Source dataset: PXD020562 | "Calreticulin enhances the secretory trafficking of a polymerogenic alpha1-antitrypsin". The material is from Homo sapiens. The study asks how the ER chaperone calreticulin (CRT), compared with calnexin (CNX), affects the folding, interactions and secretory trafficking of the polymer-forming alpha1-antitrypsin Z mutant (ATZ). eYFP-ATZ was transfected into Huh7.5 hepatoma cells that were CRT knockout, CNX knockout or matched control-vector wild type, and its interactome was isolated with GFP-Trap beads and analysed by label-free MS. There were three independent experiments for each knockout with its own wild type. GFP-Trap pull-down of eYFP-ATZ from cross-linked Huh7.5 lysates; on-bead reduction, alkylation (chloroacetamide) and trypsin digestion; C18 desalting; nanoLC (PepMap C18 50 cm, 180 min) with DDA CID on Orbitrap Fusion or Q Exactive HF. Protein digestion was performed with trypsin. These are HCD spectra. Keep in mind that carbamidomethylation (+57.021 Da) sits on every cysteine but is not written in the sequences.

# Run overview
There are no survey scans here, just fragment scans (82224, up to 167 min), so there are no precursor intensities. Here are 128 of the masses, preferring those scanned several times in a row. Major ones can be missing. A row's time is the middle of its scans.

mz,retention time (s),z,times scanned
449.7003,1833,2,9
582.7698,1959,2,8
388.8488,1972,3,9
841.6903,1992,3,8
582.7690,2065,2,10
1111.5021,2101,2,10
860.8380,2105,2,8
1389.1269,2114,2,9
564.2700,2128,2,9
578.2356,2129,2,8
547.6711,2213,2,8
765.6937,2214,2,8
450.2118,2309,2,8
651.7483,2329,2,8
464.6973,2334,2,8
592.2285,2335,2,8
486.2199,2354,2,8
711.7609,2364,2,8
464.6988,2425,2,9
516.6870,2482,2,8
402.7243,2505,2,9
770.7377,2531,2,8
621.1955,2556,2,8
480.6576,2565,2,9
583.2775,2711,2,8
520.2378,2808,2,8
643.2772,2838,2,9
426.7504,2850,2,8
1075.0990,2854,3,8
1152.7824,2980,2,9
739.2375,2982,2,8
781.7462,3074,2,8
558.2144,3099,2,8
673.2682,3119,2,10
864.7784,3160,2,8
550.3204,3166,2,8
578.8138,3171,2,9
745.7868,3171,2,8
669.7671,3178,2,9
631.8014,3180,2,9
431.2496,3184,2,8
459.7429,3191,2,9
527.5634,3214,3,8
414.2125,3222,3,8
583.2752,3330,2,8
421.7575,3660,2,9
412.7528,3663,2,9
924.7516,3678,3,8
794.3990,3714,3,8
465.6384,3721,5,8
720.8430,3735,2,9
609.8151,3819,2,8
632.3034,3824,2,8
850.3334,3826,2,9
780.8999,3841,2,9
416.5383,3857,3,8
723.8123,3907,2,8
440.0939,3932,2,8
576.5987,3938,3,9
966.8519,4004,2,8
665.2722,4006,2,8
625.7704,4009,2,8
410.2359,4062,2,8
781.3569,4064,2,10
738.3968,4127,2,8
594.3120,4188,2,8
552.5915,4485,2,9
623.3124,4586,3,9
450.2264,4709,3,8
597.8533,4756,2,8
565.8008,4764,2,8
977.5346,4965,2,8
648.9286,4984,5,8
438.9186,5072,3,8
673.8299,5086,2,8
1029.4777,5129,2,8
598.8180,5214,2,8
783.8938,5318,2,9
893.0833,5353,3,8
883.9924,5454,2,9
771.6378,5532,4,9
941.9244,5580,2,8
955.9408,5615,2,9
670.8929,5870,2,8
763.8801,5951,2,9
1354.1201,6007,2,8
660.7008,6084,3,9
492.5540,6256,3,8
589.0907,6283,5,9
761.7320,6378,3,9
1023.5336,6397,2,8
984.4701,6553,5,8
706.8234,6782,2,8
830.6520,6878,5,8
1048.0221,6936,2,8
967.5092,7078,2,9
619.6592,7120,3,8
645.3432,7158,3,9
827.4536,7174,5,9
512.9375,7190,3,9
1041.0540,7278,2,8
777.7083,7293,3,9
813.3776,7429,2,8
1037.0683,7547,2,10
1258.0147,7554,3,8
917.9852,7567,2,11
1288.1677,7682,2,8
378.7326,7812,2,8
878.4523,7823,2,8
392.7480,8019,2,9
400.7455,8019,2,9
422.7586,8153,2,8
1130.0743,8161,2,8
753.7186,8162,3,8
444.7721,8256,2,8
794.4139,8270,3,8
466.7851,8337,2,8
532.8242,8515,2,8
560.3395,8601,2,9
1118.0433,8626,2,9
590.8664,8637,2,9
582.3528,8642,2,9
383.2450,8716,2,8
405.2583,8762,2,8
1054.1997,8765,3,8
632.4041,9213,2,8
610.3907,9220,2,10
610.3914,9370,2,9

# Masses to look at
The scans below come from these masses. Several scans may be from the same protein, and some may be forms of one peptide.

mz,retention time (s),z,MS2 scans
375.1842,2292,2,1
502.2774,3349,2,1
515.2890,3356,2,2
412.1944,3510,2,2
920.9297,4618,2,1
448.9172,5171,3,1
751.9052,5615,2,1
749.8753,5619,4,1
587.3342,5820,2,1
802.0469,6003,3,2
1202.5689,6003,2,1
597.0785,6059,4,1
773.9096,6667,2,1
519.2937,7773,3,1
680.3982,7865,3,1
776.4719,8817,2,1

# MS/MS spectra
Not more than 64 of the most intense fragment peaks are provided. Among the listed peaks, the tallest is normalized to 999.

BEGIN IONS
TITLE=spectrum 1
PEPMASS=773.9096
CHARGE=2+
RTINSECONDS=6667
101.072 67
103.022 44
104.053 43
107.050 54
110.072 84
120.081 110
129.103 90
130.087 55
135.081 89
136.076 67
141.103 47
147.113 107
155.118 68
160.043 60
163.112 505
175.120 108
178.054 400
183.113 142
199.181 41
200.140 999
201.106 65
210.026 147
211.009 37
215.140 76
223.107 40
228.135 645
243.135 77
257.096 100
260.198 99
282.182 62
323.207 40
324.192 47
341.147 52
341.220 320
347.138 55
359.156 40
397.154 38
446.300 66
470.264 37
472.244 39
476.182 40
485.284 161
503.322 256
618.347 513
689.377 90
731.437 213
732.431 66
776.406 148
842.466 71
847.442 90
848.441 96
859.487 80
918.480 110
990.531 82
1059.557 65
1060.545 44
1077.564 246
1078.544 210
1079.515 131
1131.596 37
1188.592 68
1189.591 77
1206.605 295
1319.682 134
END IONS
Hits:
1) NLIESMQIN(+0.98)GSVLK (confident, 99%)
Protein: Trifunctional purine biosynthetic protein adenosine-3 (GART, P22102)
Interpreted peaks: 101.07 = immonium Q | 104.05 = immonium M | 129.10 = y1-18 | 130.09 = y1-17 | 147.11 = y1 | 200.14 = a2 | 215.14 = int IE-28 | 228.14 = b2 | 243.14 = int IE | 260.20 = y2 | 323.21 = b3-18 | 324.19 = b3-17 | 341.22 = b3 | 347.14 = int SMQ | 359.16 = int N(+0.98)GSV | 446.30 = y4 | 470.26 = b4 | 476.18 = int ESMQ | 503.32 = y5 | 618.35 = y6 | 731.44 = y7 | 842.47 = y8-17 | 859.49 = y8 | 990.53 = y9 | 1059.56 = y10-18 | 1060.55 = y10-17 | 1077.56 = y10 | 1188.59 = y11-18 | 1189.59 = y11-17 | 1206.61 = y11 | 1319.68 = y12

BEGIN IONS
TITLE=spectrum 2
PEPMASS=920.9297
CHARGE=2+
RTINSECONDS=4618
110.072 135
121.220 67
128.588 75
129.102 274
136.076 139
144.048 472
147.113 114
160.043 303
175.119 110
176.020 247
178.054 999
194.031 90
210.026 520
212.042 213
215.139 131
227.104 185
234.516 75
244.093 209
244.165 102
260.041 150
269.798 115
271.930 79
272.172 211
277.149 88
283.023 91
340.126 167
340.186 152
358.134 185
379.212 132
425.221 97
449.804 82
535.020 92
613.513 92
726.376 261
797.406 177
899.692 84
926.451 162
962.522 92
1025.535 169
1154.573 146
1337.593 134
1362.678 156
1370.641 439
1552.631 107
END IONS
Hits:
1) ENNISEEVEAPEVEPR (confident, 99%)
Protein: mRNA (2'-O-methyladenosine-N(6)-)-methyltransferase (PCIF1, Q9H4Z3)
Interpreted peaks: 175.12 = y1 | 244.09 = b2 | 272.17 = y2 | 340.13 = b3-18 | 358.13 = b3 | 726.38 = y6 | 797.41 = y7 | 926.45 = y8 | 1025.54 = y9 | 1154.57 = y10 | 1370.64 = y12

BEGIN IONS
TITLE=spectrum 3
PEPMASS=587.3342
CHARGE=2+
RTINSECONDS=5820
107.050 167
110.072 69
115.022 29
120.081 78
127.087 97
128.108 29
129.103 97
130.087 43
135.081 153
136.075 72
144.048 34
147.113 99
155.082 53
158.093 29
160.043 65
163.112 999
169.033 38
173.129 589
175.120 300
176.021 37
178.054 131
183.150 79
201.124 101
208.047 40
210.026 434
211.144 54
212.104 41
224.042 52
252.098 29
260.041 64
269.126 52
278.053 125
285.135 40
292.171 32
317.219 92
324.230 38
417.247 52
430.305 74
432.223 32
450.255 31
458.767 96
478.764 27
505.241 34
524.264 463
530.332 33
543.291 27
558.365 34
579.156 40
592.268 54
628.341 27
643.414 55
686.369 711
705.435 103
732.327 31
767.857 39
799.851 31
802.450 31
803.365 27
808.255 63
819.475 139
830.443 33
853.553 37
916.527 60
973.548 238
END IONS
Hits:
1) SIGPNFQLGLK (confident, 99%)
Protein: Calponin-3 (CNN3, Q15417)
Interpreted peaks: 120.08 = immonium F | 129.10 = y1-18 | 130.09 = y1-17 | 147.11 = y1 | 173.13 = a2 | 201.12 = b2 | 269.13 = int GPN | 317.22 = y3 | 430.31 = y4 | 450.26 = y8-17^2+ | 458.77 = y8^2+ | 478.76 = y9-17^2+ | 558.37 = y5 | 705.44 = y6 | 802.45 = y7-17 | 819.48 = y7 | 916.53 = y8 | 973.55 = y9

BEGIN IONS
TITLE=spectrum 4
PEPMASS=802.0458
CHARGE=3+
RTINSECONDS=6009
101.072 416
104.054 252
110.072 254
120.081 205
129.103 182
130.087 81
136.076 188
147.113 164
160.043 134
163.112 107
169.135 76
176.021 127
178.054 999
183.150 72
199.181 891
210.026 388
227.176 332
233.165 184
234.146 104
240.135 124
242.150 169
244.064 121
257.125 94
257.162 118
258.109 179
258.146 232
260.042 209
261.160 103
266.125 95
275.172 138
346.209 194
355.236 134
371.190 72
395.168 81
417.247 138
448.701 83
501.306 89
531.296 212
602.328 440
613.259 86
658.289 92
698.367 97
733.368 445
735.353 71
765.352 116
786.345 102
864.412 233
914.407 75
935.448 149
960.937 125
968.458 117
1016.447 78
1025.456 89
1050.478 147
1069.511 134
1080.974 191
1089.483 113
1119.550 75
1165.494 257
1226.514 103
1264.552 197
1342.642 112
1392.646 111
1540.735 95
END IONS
Hits:
1) ILQEYVEHQVDDAMMANAAQK (confident, 99%)
Protein: Asparagine synthetase [glutamine-hydrolyzing] (ASNS, P08243)
Interpreted peaks: 101.07 = immonium Q | 104.05 = immonium M | 110.07 = immonium H | 129.10 = y1-18 | 130.09 = y1-17 | 136.08 = immonium Y | 147.11 = y1 | 199.18 = a2 | 227.18 = b2 | 242.15 = int LQ | 257.13 = int ANA | 257.16 = y2-18 | 258.11 = int QE | 258.15 = y2-17 | 266.13 = int HQ | 275.17 = y2 | 346.21 = y3 | 355.24 = b3 | 395.17 = int EHQ | 417.25 = y4 | 531.30 = y5 | 602.33 = y6 | 733.37 = y7 | 735.35 = b12^2+ | 765.35 = y14^2+ | 864.41 = y8 | 935.45 = y9 | 960.94 = y17^2+ | 1016.45 = y18-18^2+ | 1025.46 = y18^2+ | 1050.48 = y10 | 1080.97 = y19-17^2+ | 1089.48 = y19^2+ | 1165.49 = y11 | 1392.65 = y13 | 1540.74 = b13

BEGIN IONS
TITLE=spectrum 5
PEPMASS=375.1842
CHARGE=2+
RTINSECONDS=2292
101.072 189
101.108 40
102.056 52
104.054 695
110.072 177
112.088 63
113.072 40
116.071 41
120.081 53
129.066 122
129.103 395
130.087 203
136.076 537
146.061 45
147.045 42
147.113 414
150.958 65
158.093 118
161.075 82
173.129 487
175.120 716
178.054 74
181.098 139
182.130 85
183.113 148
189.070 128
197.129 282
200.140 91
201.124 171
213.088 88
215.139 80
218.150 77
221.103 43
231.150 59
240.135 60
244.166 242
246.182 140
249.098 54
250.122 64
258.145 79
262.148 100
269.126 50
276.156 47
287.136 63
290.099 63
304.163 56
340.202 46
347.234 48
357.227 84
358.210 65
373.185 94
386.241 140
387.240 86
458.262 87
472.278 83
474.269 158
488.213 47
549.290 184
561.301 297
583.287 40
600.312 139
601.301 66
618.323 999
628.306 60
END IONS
Hits:
1) MGSGIER (confident, 98%)
Protein: Heterogeneous nuclear ribonucleoprotein M (HNRNPM, P52272)
Interpreted peaks: 102.06 = immonium E | 104.05 = immonium M | 112.09 = immonium R-17 | 158.09 = y1-17 | 161.08 = a2 | 175.12 = y1 | 189.07 = b2 | 240.14 = int SGI-18 | 258.15 = int SGI | 287.14 = y2-17 | 304.16 = y2 | 474.27 = y4 | 561.30 = y5 | 600.31 = y6-18 | 601.30 = y6-17 | 618.32 = y6

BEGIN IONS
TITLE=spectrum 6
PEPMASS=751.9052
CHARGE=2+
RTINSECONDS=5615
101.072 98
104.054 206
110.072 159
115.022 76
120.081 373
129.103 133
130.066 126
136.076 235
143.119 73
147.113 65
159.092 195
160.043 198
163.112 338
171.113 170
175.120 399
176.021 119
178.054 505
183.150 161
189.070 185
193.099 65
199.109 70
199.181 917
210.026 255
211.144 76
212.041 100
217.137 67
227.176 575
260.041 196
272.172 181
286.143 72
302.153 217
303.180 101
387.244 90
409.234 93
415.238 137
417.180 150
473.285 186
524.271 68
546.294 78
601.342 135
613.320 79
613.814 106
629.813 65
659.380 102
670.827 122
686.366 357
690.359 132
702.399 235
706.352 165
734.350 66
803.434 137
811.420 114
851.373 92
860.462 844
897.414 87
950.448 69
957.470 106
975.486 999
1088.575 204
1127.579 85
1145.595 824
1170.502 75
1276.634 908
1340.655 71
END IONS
Hits:
1) LIMGLDGTTQGLQR (confident, 99%)
Protein: Serine palmitoyltransferase 3 (SPTLC3, Q9NUV7)
Interpreted peaks: 101.07 = immonium Q | 104.05 = immonium M | 143.12 = int GL-28 | 171.11 = int GL | 175.12 = y1 | 189.07 = int MG | 199.18 = a2 | 227.18 = b2 | 286.14 = int GLD | 302.15 = int IMG | 303.18 = y2 | 387.24 = a4 | 415.24 = b4 | 417.18 = int MGLD | 473.29 = y4 | 601.34 = y5 | 629.81 = y12-18^2+ | 686.37 = y13-18^2+ | 702.40 = y6 | 803.43 = y7 | 860.46 = y8 | 957.47 = y9-18 | 975.49 = y9 | 1088.58 = y10 | 1127.58 = y11-18 | 1145.60 = y11 | 1276.63 = y12

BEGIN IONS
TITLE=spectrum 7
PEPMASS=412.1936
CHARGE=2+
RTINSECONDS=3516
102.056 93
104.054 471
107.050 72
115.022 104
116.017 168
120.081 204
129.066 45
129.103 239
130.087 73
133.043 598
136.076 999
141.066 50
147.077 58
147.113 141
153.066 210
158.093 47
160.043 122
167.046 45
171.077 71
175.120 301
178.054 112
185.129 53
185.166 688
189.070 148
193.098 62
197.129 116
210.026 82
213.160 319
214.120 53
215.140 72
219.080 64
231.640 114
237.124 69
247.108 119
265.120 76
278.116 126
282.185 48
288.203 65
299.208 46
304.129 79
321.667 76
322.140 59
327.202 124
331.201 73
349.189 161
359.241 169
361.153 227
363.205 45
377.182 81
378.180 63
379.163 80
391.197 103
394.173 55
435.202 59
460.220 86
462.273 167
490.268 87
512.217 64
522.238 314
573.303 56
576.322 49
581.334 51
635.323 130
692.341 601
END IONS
Hits:
1) MGLSMER (confident, 99%)
Protein: Heterogeneous nuclear ribonucleoprotein M (HNRNPM, P52272)
Interpreted peaks: 102.06 = immonium E | 104.05 = immonium M | 158.09 = y1-17 | 175.12 = y1 | 189.07 = b2 | 435.20 = y3 | 522.24 = y4 | 635.32 = y5 | 692.34 = y6

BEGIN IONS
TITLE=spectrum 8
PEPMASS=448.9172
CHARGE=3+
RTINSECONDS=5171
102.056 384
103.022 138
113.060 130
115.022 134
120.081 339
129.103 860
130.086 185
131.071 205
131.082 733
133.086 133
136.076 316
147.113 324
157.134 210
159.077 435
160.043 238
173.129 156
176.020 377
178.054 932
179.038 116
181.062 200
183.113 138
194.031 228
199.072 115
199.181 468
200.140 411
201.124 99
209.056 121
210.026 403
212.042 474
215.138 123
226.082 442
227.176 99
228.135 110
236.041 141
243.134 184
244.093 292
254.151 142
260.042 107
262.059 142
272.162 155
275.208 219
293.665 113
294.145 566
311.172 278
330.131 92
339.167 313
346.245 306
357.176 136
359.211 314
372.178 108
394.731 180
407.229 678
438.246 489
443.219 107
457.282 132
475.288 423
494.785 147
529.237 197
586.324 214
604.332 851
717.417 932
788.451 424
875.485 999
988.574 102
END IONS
Hits:
1) ENLISALEEAKK (confident, 99%)
Protein: Trifunctional purine biosynthetic protein adenosine-3 (GART, P22102)
Interpreted peaks: 102.06 = a1 | 129.10 = y1-18 | 130.09 = y1-17 | 131.08 = int SA-28 | 147.11 = y1 | 159.08 = int SA | 173.13 = int IS-28 | 183.11 = int IS-18 | 199.18 = int LI-28 | 200.14 = int AK | 201.12 = int IS | 215.14 = int LE-28 | 226.08 = b2-18 | 227.18 = int LI | 228.14 = int NL | 243.13 = int LE | 244.09 = b2 | 254.15 = int ISA-18 | 272.16 = int ISA | 275.21 = y2 | 293.67 = y5-18^2+ | 330.13 = int EEA | 339.17 = b3-18 | 346.25 = y3 | 357.18 = b3 | 359.21 = y6^2+ | 372.18 = int LEE | 394.73 = y7^2+ | 438.25 = y8^2+ | 457.28 = y4-18 | 475.29 = y4 | 494.79 = y9^2+ | 586.32 = y5-18 | 604.33 = y5 | 717.42 = y6 | 788.45 = y7 | 875.49 = y8 | 988.57 = y9

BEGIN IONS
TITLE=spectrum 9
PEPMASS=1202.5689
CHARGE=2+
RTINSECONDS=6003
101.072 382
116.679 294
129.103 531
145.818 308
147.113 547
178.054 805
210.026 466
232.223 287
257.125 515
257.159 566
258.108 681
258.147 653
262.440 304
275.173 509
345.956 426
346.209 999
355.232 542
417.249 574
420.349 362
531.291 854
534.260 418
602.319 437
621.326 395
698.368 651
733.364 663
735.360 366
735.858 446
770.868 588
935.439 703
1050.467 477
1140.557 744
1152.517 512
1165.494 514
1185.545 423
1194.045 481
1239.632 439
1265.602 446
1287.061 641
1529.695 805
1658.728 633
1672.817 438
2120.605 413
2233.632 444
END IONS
The same neutral mass as scan 4, in a different charge state and at about the same time. The peaks in common include scan 4's y3, y4, y5, y6, y7, y9, y10 and y11.
Hits:
1) ILQEYVEHQVDDAMMANAAQK (confident, 99%)
Protein: Asparagine synthetase [glutamine-hydrolyzing] (ASNS, P08243)
Interpreted peaks: 101.07 = immonium Q | 129.10 = y1-18 | 147.11 = y1 | 257.13 = int ANA | 257.16 = y2-18 | 258.11 = int QE | 258.15 = y2-17 | 275.17 = y2 | 346.21 = y3 | 355.23 = b3 | 417.25 = y4 | 531.29 = y5 | 534.26 = int LQEY | 602.32 = y6 | 733.36 = y7 | 735.36 = b12^2+ | 735.86 = b12^2+ iso1 | 770.87 = b13^2+ | 935.44 = y9 | 1050.47 = y10 | 1140.56 = b9 | 1165.49 = y11 | 1194.05 = parent-17^2+ | 1239.63 = b10 | 1529.70 = y14 | 1658.73 = y15

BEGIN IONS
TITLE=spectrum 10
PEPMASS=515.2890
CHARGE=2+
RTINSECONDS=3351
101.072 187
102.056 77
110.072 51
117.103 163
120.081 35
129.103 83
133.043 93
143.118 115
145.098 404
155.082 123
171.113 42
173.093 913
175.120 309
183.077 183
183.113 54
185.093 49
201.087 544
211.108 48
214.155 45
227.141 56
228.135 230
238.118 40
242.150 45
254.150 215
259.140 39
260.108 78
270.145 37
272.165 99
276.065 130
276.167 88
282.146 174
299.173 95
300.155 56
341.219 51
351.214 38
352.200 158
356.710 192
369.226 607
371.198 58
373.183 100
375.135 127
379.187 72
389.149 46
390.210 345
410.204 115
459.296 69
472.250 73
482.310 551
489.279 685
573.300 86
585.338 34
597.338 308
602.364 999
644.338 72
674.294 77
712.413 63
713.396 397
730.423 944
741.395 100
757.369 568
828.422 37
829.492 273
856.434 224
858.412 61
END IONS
Hits:
1) EAVQLVNTR (confident, 99%)
Protein: Delta-1-pyrroline-5-carboxylate synthase (ALDH18A1, P54886)
Interpreted peaks: 101.07 = immonium Q | 102.06 = a1 | 143.12 = int AV-28 | 171.11 = int AV | 173.09 = a2 | 175.12 = y1 | 183.08 = b2-18 | 201.09 = b2 | 214.16 = int QL-28 | 228.14 = int VQ | 242.15 = int QL | 259.14 = y2-17 | 272.17 = a3 | 276.17 = y2 | 282.15 = b3-18 | 299.17 = int AVQ | 300.16 = b3 | 341.22 = int VQL | 356.71 = y6-18^2+ | 373.18 = y3-17 | 390.21 = y3 | 410.20 = b4-18 | 472.25 = y4-17 | 489.28 = y4 | 585.34 = y5-17 | 602.36 = y5 | 712.41 = y6-18 | 713.40 = y6-17 | 730.42 = y6 | 829.49 = y7
Probable second peptide in the scan: TAVCDIPPR/2 at m/z 514.76, with 369.23 = y3 | 482.31 = y4 | 597.34 = y5 | 757.37 = y6 | 856.43 = y7

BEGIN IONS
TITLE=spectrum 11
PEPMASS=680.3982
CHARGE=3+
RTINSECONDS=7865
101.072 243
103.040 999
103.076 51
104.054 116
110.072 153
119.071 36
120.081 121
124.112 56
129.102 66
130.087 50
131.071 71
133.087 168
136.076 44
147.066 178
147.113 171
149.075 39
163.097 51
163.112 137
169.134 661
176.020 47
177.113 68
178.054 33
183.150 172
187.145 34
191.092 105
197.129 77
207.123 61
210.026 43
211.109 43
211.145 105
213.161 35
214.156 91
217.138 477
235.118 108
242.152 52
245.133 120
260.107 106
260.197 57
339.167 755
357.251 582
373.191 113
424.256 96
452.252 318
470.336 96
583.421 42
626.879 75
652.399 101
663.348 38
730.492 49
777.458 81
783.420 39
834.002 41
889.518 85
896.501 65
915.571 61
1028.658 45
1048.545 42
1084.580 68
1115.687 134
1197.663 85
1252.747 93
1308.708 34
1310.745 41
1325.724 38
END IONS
Hits:
1) LMQITSLHSLNAFLLPIK (confident, 99%)
Protein: GMP synthase [glutamine-hydrolyzing] (GMPS, P49915)
Interpreted peaks: 101.07 = immonium Q | 104.05 = immonium M | 110.07 = immonium H | 120.08 = immonium F | 129.10 = y1-18 | 130.09 = y1-17 | 147.11 = y1 | 217.14 = a2 | 245.13 = b2 | 260.20 = y2 | 357.25 = y3 | 373.19 = b3 | 470.34 = y4 | 583.42 = y5 | 626.88 = y11^2+ | 730.49 = y6 | 777.46 = y14^2+ | 834.00 = y15^2+ | 889.52 = y16-17^2+ | 915.57 = y8 | 1028.66 = y9 | 1115.69 = y10 | 1252.75 = y11

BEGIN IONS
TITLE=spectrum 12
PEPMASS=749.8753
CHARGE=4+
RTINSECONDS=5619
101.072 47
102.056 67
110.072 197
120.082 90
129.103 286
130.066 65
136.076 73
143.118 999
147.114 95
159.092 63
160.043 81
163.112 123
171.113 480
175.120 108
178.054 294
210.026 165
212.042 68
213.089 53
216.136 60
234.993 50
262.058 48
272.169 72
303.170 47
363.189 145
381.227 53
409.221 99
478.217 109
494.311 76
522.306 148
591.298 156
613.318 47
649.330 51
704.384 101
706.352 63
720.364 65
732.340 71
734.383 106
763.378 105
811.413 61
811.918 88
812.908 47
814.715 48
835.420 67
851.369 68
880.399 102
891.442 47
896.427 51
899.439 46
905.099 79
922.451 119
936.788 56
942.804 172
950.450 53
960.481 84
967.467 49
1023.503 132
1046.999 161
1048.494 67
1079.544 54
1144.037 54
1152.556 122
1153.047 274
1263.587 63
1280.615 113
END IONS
Hits:
1) AVLGTIHPDPEIEESKQETSMILDSEK (confident, 99%)
Protein: Transport and Golgi organization protein 1 homolog (MIA3, Q5JRA6)
Interpreted peaks: 101.07 = immonium Q | 102.06 = immonium E | 110.07 = immonium H | 129.10 = y1-18 | 130.07 = y2-17^2+ | 143.12 = a2 | 147.11 = y1 | 171.11 = b2 | 213.09 = int PD | 216.14 = int SK | 363.19 = y3 | 409.22 = int GTIH | 478.22 = y4 | 591.30 = y5 | 704.38 = y6 | 814.72 = y21^3+ | 835.42 = y7 | 905.10 = y24^3+ | 922.45 = y8 | 942.80 = y25^3+ | 1023.50 = y9 | 1047.00 = y18^2+ | 1144.04 = y20-18^2+ | 1152.56 = y10 | 1153.05 = y20^2+ | 1263.59 = y11-17 | 1280.62 = y11

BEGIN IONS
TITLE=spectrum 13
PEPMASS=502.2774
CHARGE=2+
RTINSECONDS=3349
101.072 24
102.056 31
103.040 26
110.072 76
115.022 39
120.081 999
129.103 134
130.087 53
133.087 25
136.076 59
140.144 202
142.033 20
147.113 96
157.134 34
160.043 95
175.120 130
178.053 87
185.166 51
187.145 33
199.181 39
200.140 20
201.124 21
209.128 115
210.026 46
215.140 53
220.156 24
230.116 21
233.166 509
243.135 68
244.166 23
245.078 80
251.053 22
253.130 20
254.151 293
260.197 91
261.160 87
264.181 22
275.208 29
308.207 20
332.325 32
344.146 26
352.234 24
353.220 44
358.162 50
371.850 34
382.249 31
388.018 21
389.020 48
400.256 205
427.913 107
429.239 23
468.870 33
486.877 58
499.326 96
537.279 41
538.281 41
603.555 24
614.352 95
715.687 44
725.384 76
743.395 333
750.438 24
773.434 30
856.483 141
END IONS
Hits:
1) TKVAVDENK (probable, 90%)
Protein: Augurin (ECRG4, Q9H1Z8)
Interpreted peaks: 102.06 = immonium E | 129.10 = y1-18 | 130.09 = y1-17 | 147.11 = y1 | 382.25 = b4-18 | 400.26 = b4 | 499.33 = b5 | 614.35 = b6 | 725.38 = b7-18 | 743.40 = b7

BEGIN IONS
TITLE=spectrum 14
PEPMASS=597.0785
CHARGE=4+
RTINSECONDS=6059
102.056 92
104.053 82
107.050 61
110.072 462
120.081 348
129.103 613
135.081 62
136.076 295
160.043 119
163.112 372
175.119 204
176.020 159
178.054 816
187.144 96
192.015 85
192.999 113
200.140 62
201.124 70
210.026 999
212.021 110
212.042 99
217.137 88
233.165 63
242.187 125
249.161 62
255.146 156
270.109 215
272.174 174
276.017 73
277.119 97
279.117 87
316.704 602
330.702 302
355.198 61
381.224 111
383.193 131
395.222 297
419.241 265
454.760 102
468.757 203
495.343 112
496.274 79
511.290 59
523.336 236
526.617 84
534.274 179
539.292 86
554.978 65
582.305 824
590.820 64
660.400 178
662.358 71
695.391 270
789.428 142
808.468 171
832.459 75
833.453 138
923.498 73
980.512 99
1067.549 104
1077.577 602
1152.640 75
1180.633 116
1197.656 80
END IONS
Hits:
1) IGRPVHEFMLKPGDLLYFPR (confident, 99%)
Protein: Ribosomal oxygenase 2 (RIOX2, Q8IUF8)
Interpreted peaks: 102.06 = immonium E | 104.05 = immonium M | 110.07 = immonium H | 120.08 = immonium F | 136.08 = immonium Y | 175.12 = y1 | 242.19 = int LK | 255.15 = y2-17 | 270.11 = int PGD | 272.17 = y2 | 277.12 = int EF | 279.12 = int FM | 330.70 = b6^2+ | 383.19 = int PGDL | 395.22 = b7^2+ | 419.24 = y3 | 468.76 = b8^2+ | 495.34 = a5 | 496.27 = int PGDLL | 523.34 = b5 | 526.62 = b14^3+ | 534.27 = b9^2+ | 539.29 = y9^2+ | 582.31 = y4 | 590.82 = b10^2+ | 660.40 = b6 | 695.39 = y5 | 808.47 = y6 | 923.50 = y7 | 980.51 = y8 | 1067.55 = b9 | 1077.58 = y9 | 1152.64 = a10 | 1180.63 = b10

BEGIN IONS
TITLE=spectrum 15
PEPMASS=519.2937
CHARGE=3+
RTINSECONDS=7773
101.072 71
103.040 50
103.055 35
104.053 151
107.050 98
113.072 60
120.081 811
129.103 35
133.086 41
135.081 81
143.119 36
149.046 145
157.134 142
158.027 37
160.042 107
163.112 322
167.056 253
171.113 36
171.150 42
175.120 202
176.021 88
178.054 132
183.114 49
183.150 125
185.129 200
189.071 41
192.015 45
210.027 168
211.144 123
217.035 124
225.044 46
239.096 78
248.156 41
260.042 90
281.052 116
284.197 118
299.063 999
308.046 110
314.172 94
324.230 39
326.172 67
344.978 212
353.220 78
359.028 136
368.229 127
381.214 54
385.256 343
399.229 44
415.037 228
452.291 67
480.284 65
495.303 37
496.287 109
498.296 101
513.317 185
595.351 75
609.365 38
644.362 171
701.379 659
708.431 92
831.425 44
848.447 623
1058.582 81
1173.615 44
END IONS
Hits:
1) LAVVDPLFGMQPIR (confident, 99%)
Protein: Asparagine synthetase [glutamine-hydrolyzing] (ASNS, P08243)
Interpreted peaks: 101.07 = immonium Q | 104.05 = immonium M | 120.08 = immonium F | 143.12 = int AV-28 | 157.13 = a2 | 171.11 = int AV | 175.12 = y1 | 183.15 = int PL-28 | 185.13 = b2 | 189.07 = int GM | 211.14 = int PL | 284.20 = b3 | 314.17 = y5-17^2+ | 326.17 = int DPL | 368.23 = y3-17 | 385.26 = y3 | 480.28 = b5-18 | 495.30 = y4-18 | 496.29 = y4-17 | 498.30 = b5 | 513.32 = y4 | 595.35 = b6 | 644.36 = y5 | 701.38 = y6 | 708.43 = b7 | 831.43 = y7-17 | 848.45 = y7 | 1058.58 = y9 | 1173.62 = y10

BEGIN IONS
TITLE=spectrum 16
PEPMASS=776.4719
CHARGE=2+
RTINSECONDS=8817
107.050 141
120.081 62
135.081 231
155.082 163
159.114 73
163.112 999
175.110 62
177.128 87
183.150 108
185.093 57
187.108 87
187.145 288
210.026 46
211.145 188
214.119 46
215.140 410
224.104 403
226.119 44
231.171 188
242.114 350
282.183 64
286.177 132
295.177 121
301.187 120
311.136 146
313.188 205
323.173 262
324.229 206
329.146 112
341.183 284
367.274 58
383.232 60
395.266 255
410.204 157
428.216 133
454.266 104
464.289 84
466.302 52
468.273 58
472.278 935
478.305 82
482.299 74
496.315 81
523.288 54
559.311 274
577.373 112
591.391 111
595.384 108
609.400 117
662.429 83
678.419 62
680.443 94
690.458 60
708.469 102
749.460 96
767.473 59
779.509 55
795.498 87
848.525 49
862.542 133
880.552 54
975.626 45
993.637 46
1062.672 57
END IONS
Hits:
1) TLAPLLASLLSPGSVL (confident, 99%)
Protein: Sepiapterin reductase (SPR, P35270)
Interpreted peaks: 187.15 = a2 | 215.14 = b2 | 224.10 = int SPG-18 | 231.17 = y2 | 242.11 = int SPG | 282.18 = int LAP | 286.18 = b3 | 324.23 = int PLL | 329.15 = int SPGS | 341.18 = int PGSV | 383.23 = b4 | 395.27 = int LAPL | 454.27 = y5-18 | 472.28 = y5 | 478.31 = b5-18 | 482.30 = int PLLAS | 496.32 = b5 | 559.31 = y6 | 591.39 = b6-18 | 595.38 = int PLLASL | 609.40 = b6 | 662.43 = b7-18 | 680.44 = b7 | 749.46 = b8-18 | 767.47 = b8 | 862.54 = b9-18 | 880.55 = b9 | 975.63 = b10-18 | 993.64 = b10

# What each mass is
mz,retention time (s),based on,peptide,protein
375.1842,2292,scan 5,MGSGIER,HNRNPM
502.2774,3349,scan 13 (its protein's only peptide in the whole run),TKVAVDENK,ECRG4 (rests on one peptide)
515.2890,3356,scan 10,EAVQLVNTR,ALDH18A1
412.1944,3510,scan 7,MGLSMER,HNRNPM
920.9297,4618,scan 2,ENNISEEVEAPEVEPR,PCIF1
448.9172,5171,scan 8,ENLISALEEAKK,GART
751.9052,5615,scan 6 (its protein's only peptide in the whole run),LIMGLDGTTQGLQR,SPTLC3 (rests on one peptide)
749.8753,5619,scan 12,AVLGTIHPDPEIEESKQETSMILDSEK,MIA3
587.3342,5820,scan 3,SIGPNFQLGLK,CNN3
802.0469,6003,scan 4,ILQEYVEHQVDDAMMANAAQK,ASNS
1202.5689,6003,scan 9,ILQEYVEHQVDDAMMANAAQK,ASNS
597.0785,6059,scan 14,IGRPVHEFMLKPGDLLYFPR,RIOX2
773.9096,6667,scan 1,NLIESMQIN(+0.98)GSVLK,GART
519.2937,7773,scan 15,LAVVDPLFGMQPIR,ASNS
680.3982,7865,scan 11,LMQITSLHSLNAFLLPIK,GMPS
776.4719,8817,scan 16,TLAPLLASLLSPGSVL,SPR

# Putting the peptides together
- Scans 1 and 8: 2 peptides of Trifunctional purine biosynthetic protein adenosine-3 (GART, P22102). These scans cover residues 394-405 and 780-793 of its 1010 residues.
- Scans 4, 9 and 15: 2 peptides of Asparagine synthetase [glutamine-hydrolyzing] (ASNS, P08243). These scans cover residues 50-63 and 484-504 of its 561 residues.
- Scans 5 and 7: 2 peptides of Heterogeneous nuclear ribonucleoprotein M (HNRNPM, P52272). These scans cover residues 450-456 and 525-531 of its 730 residues.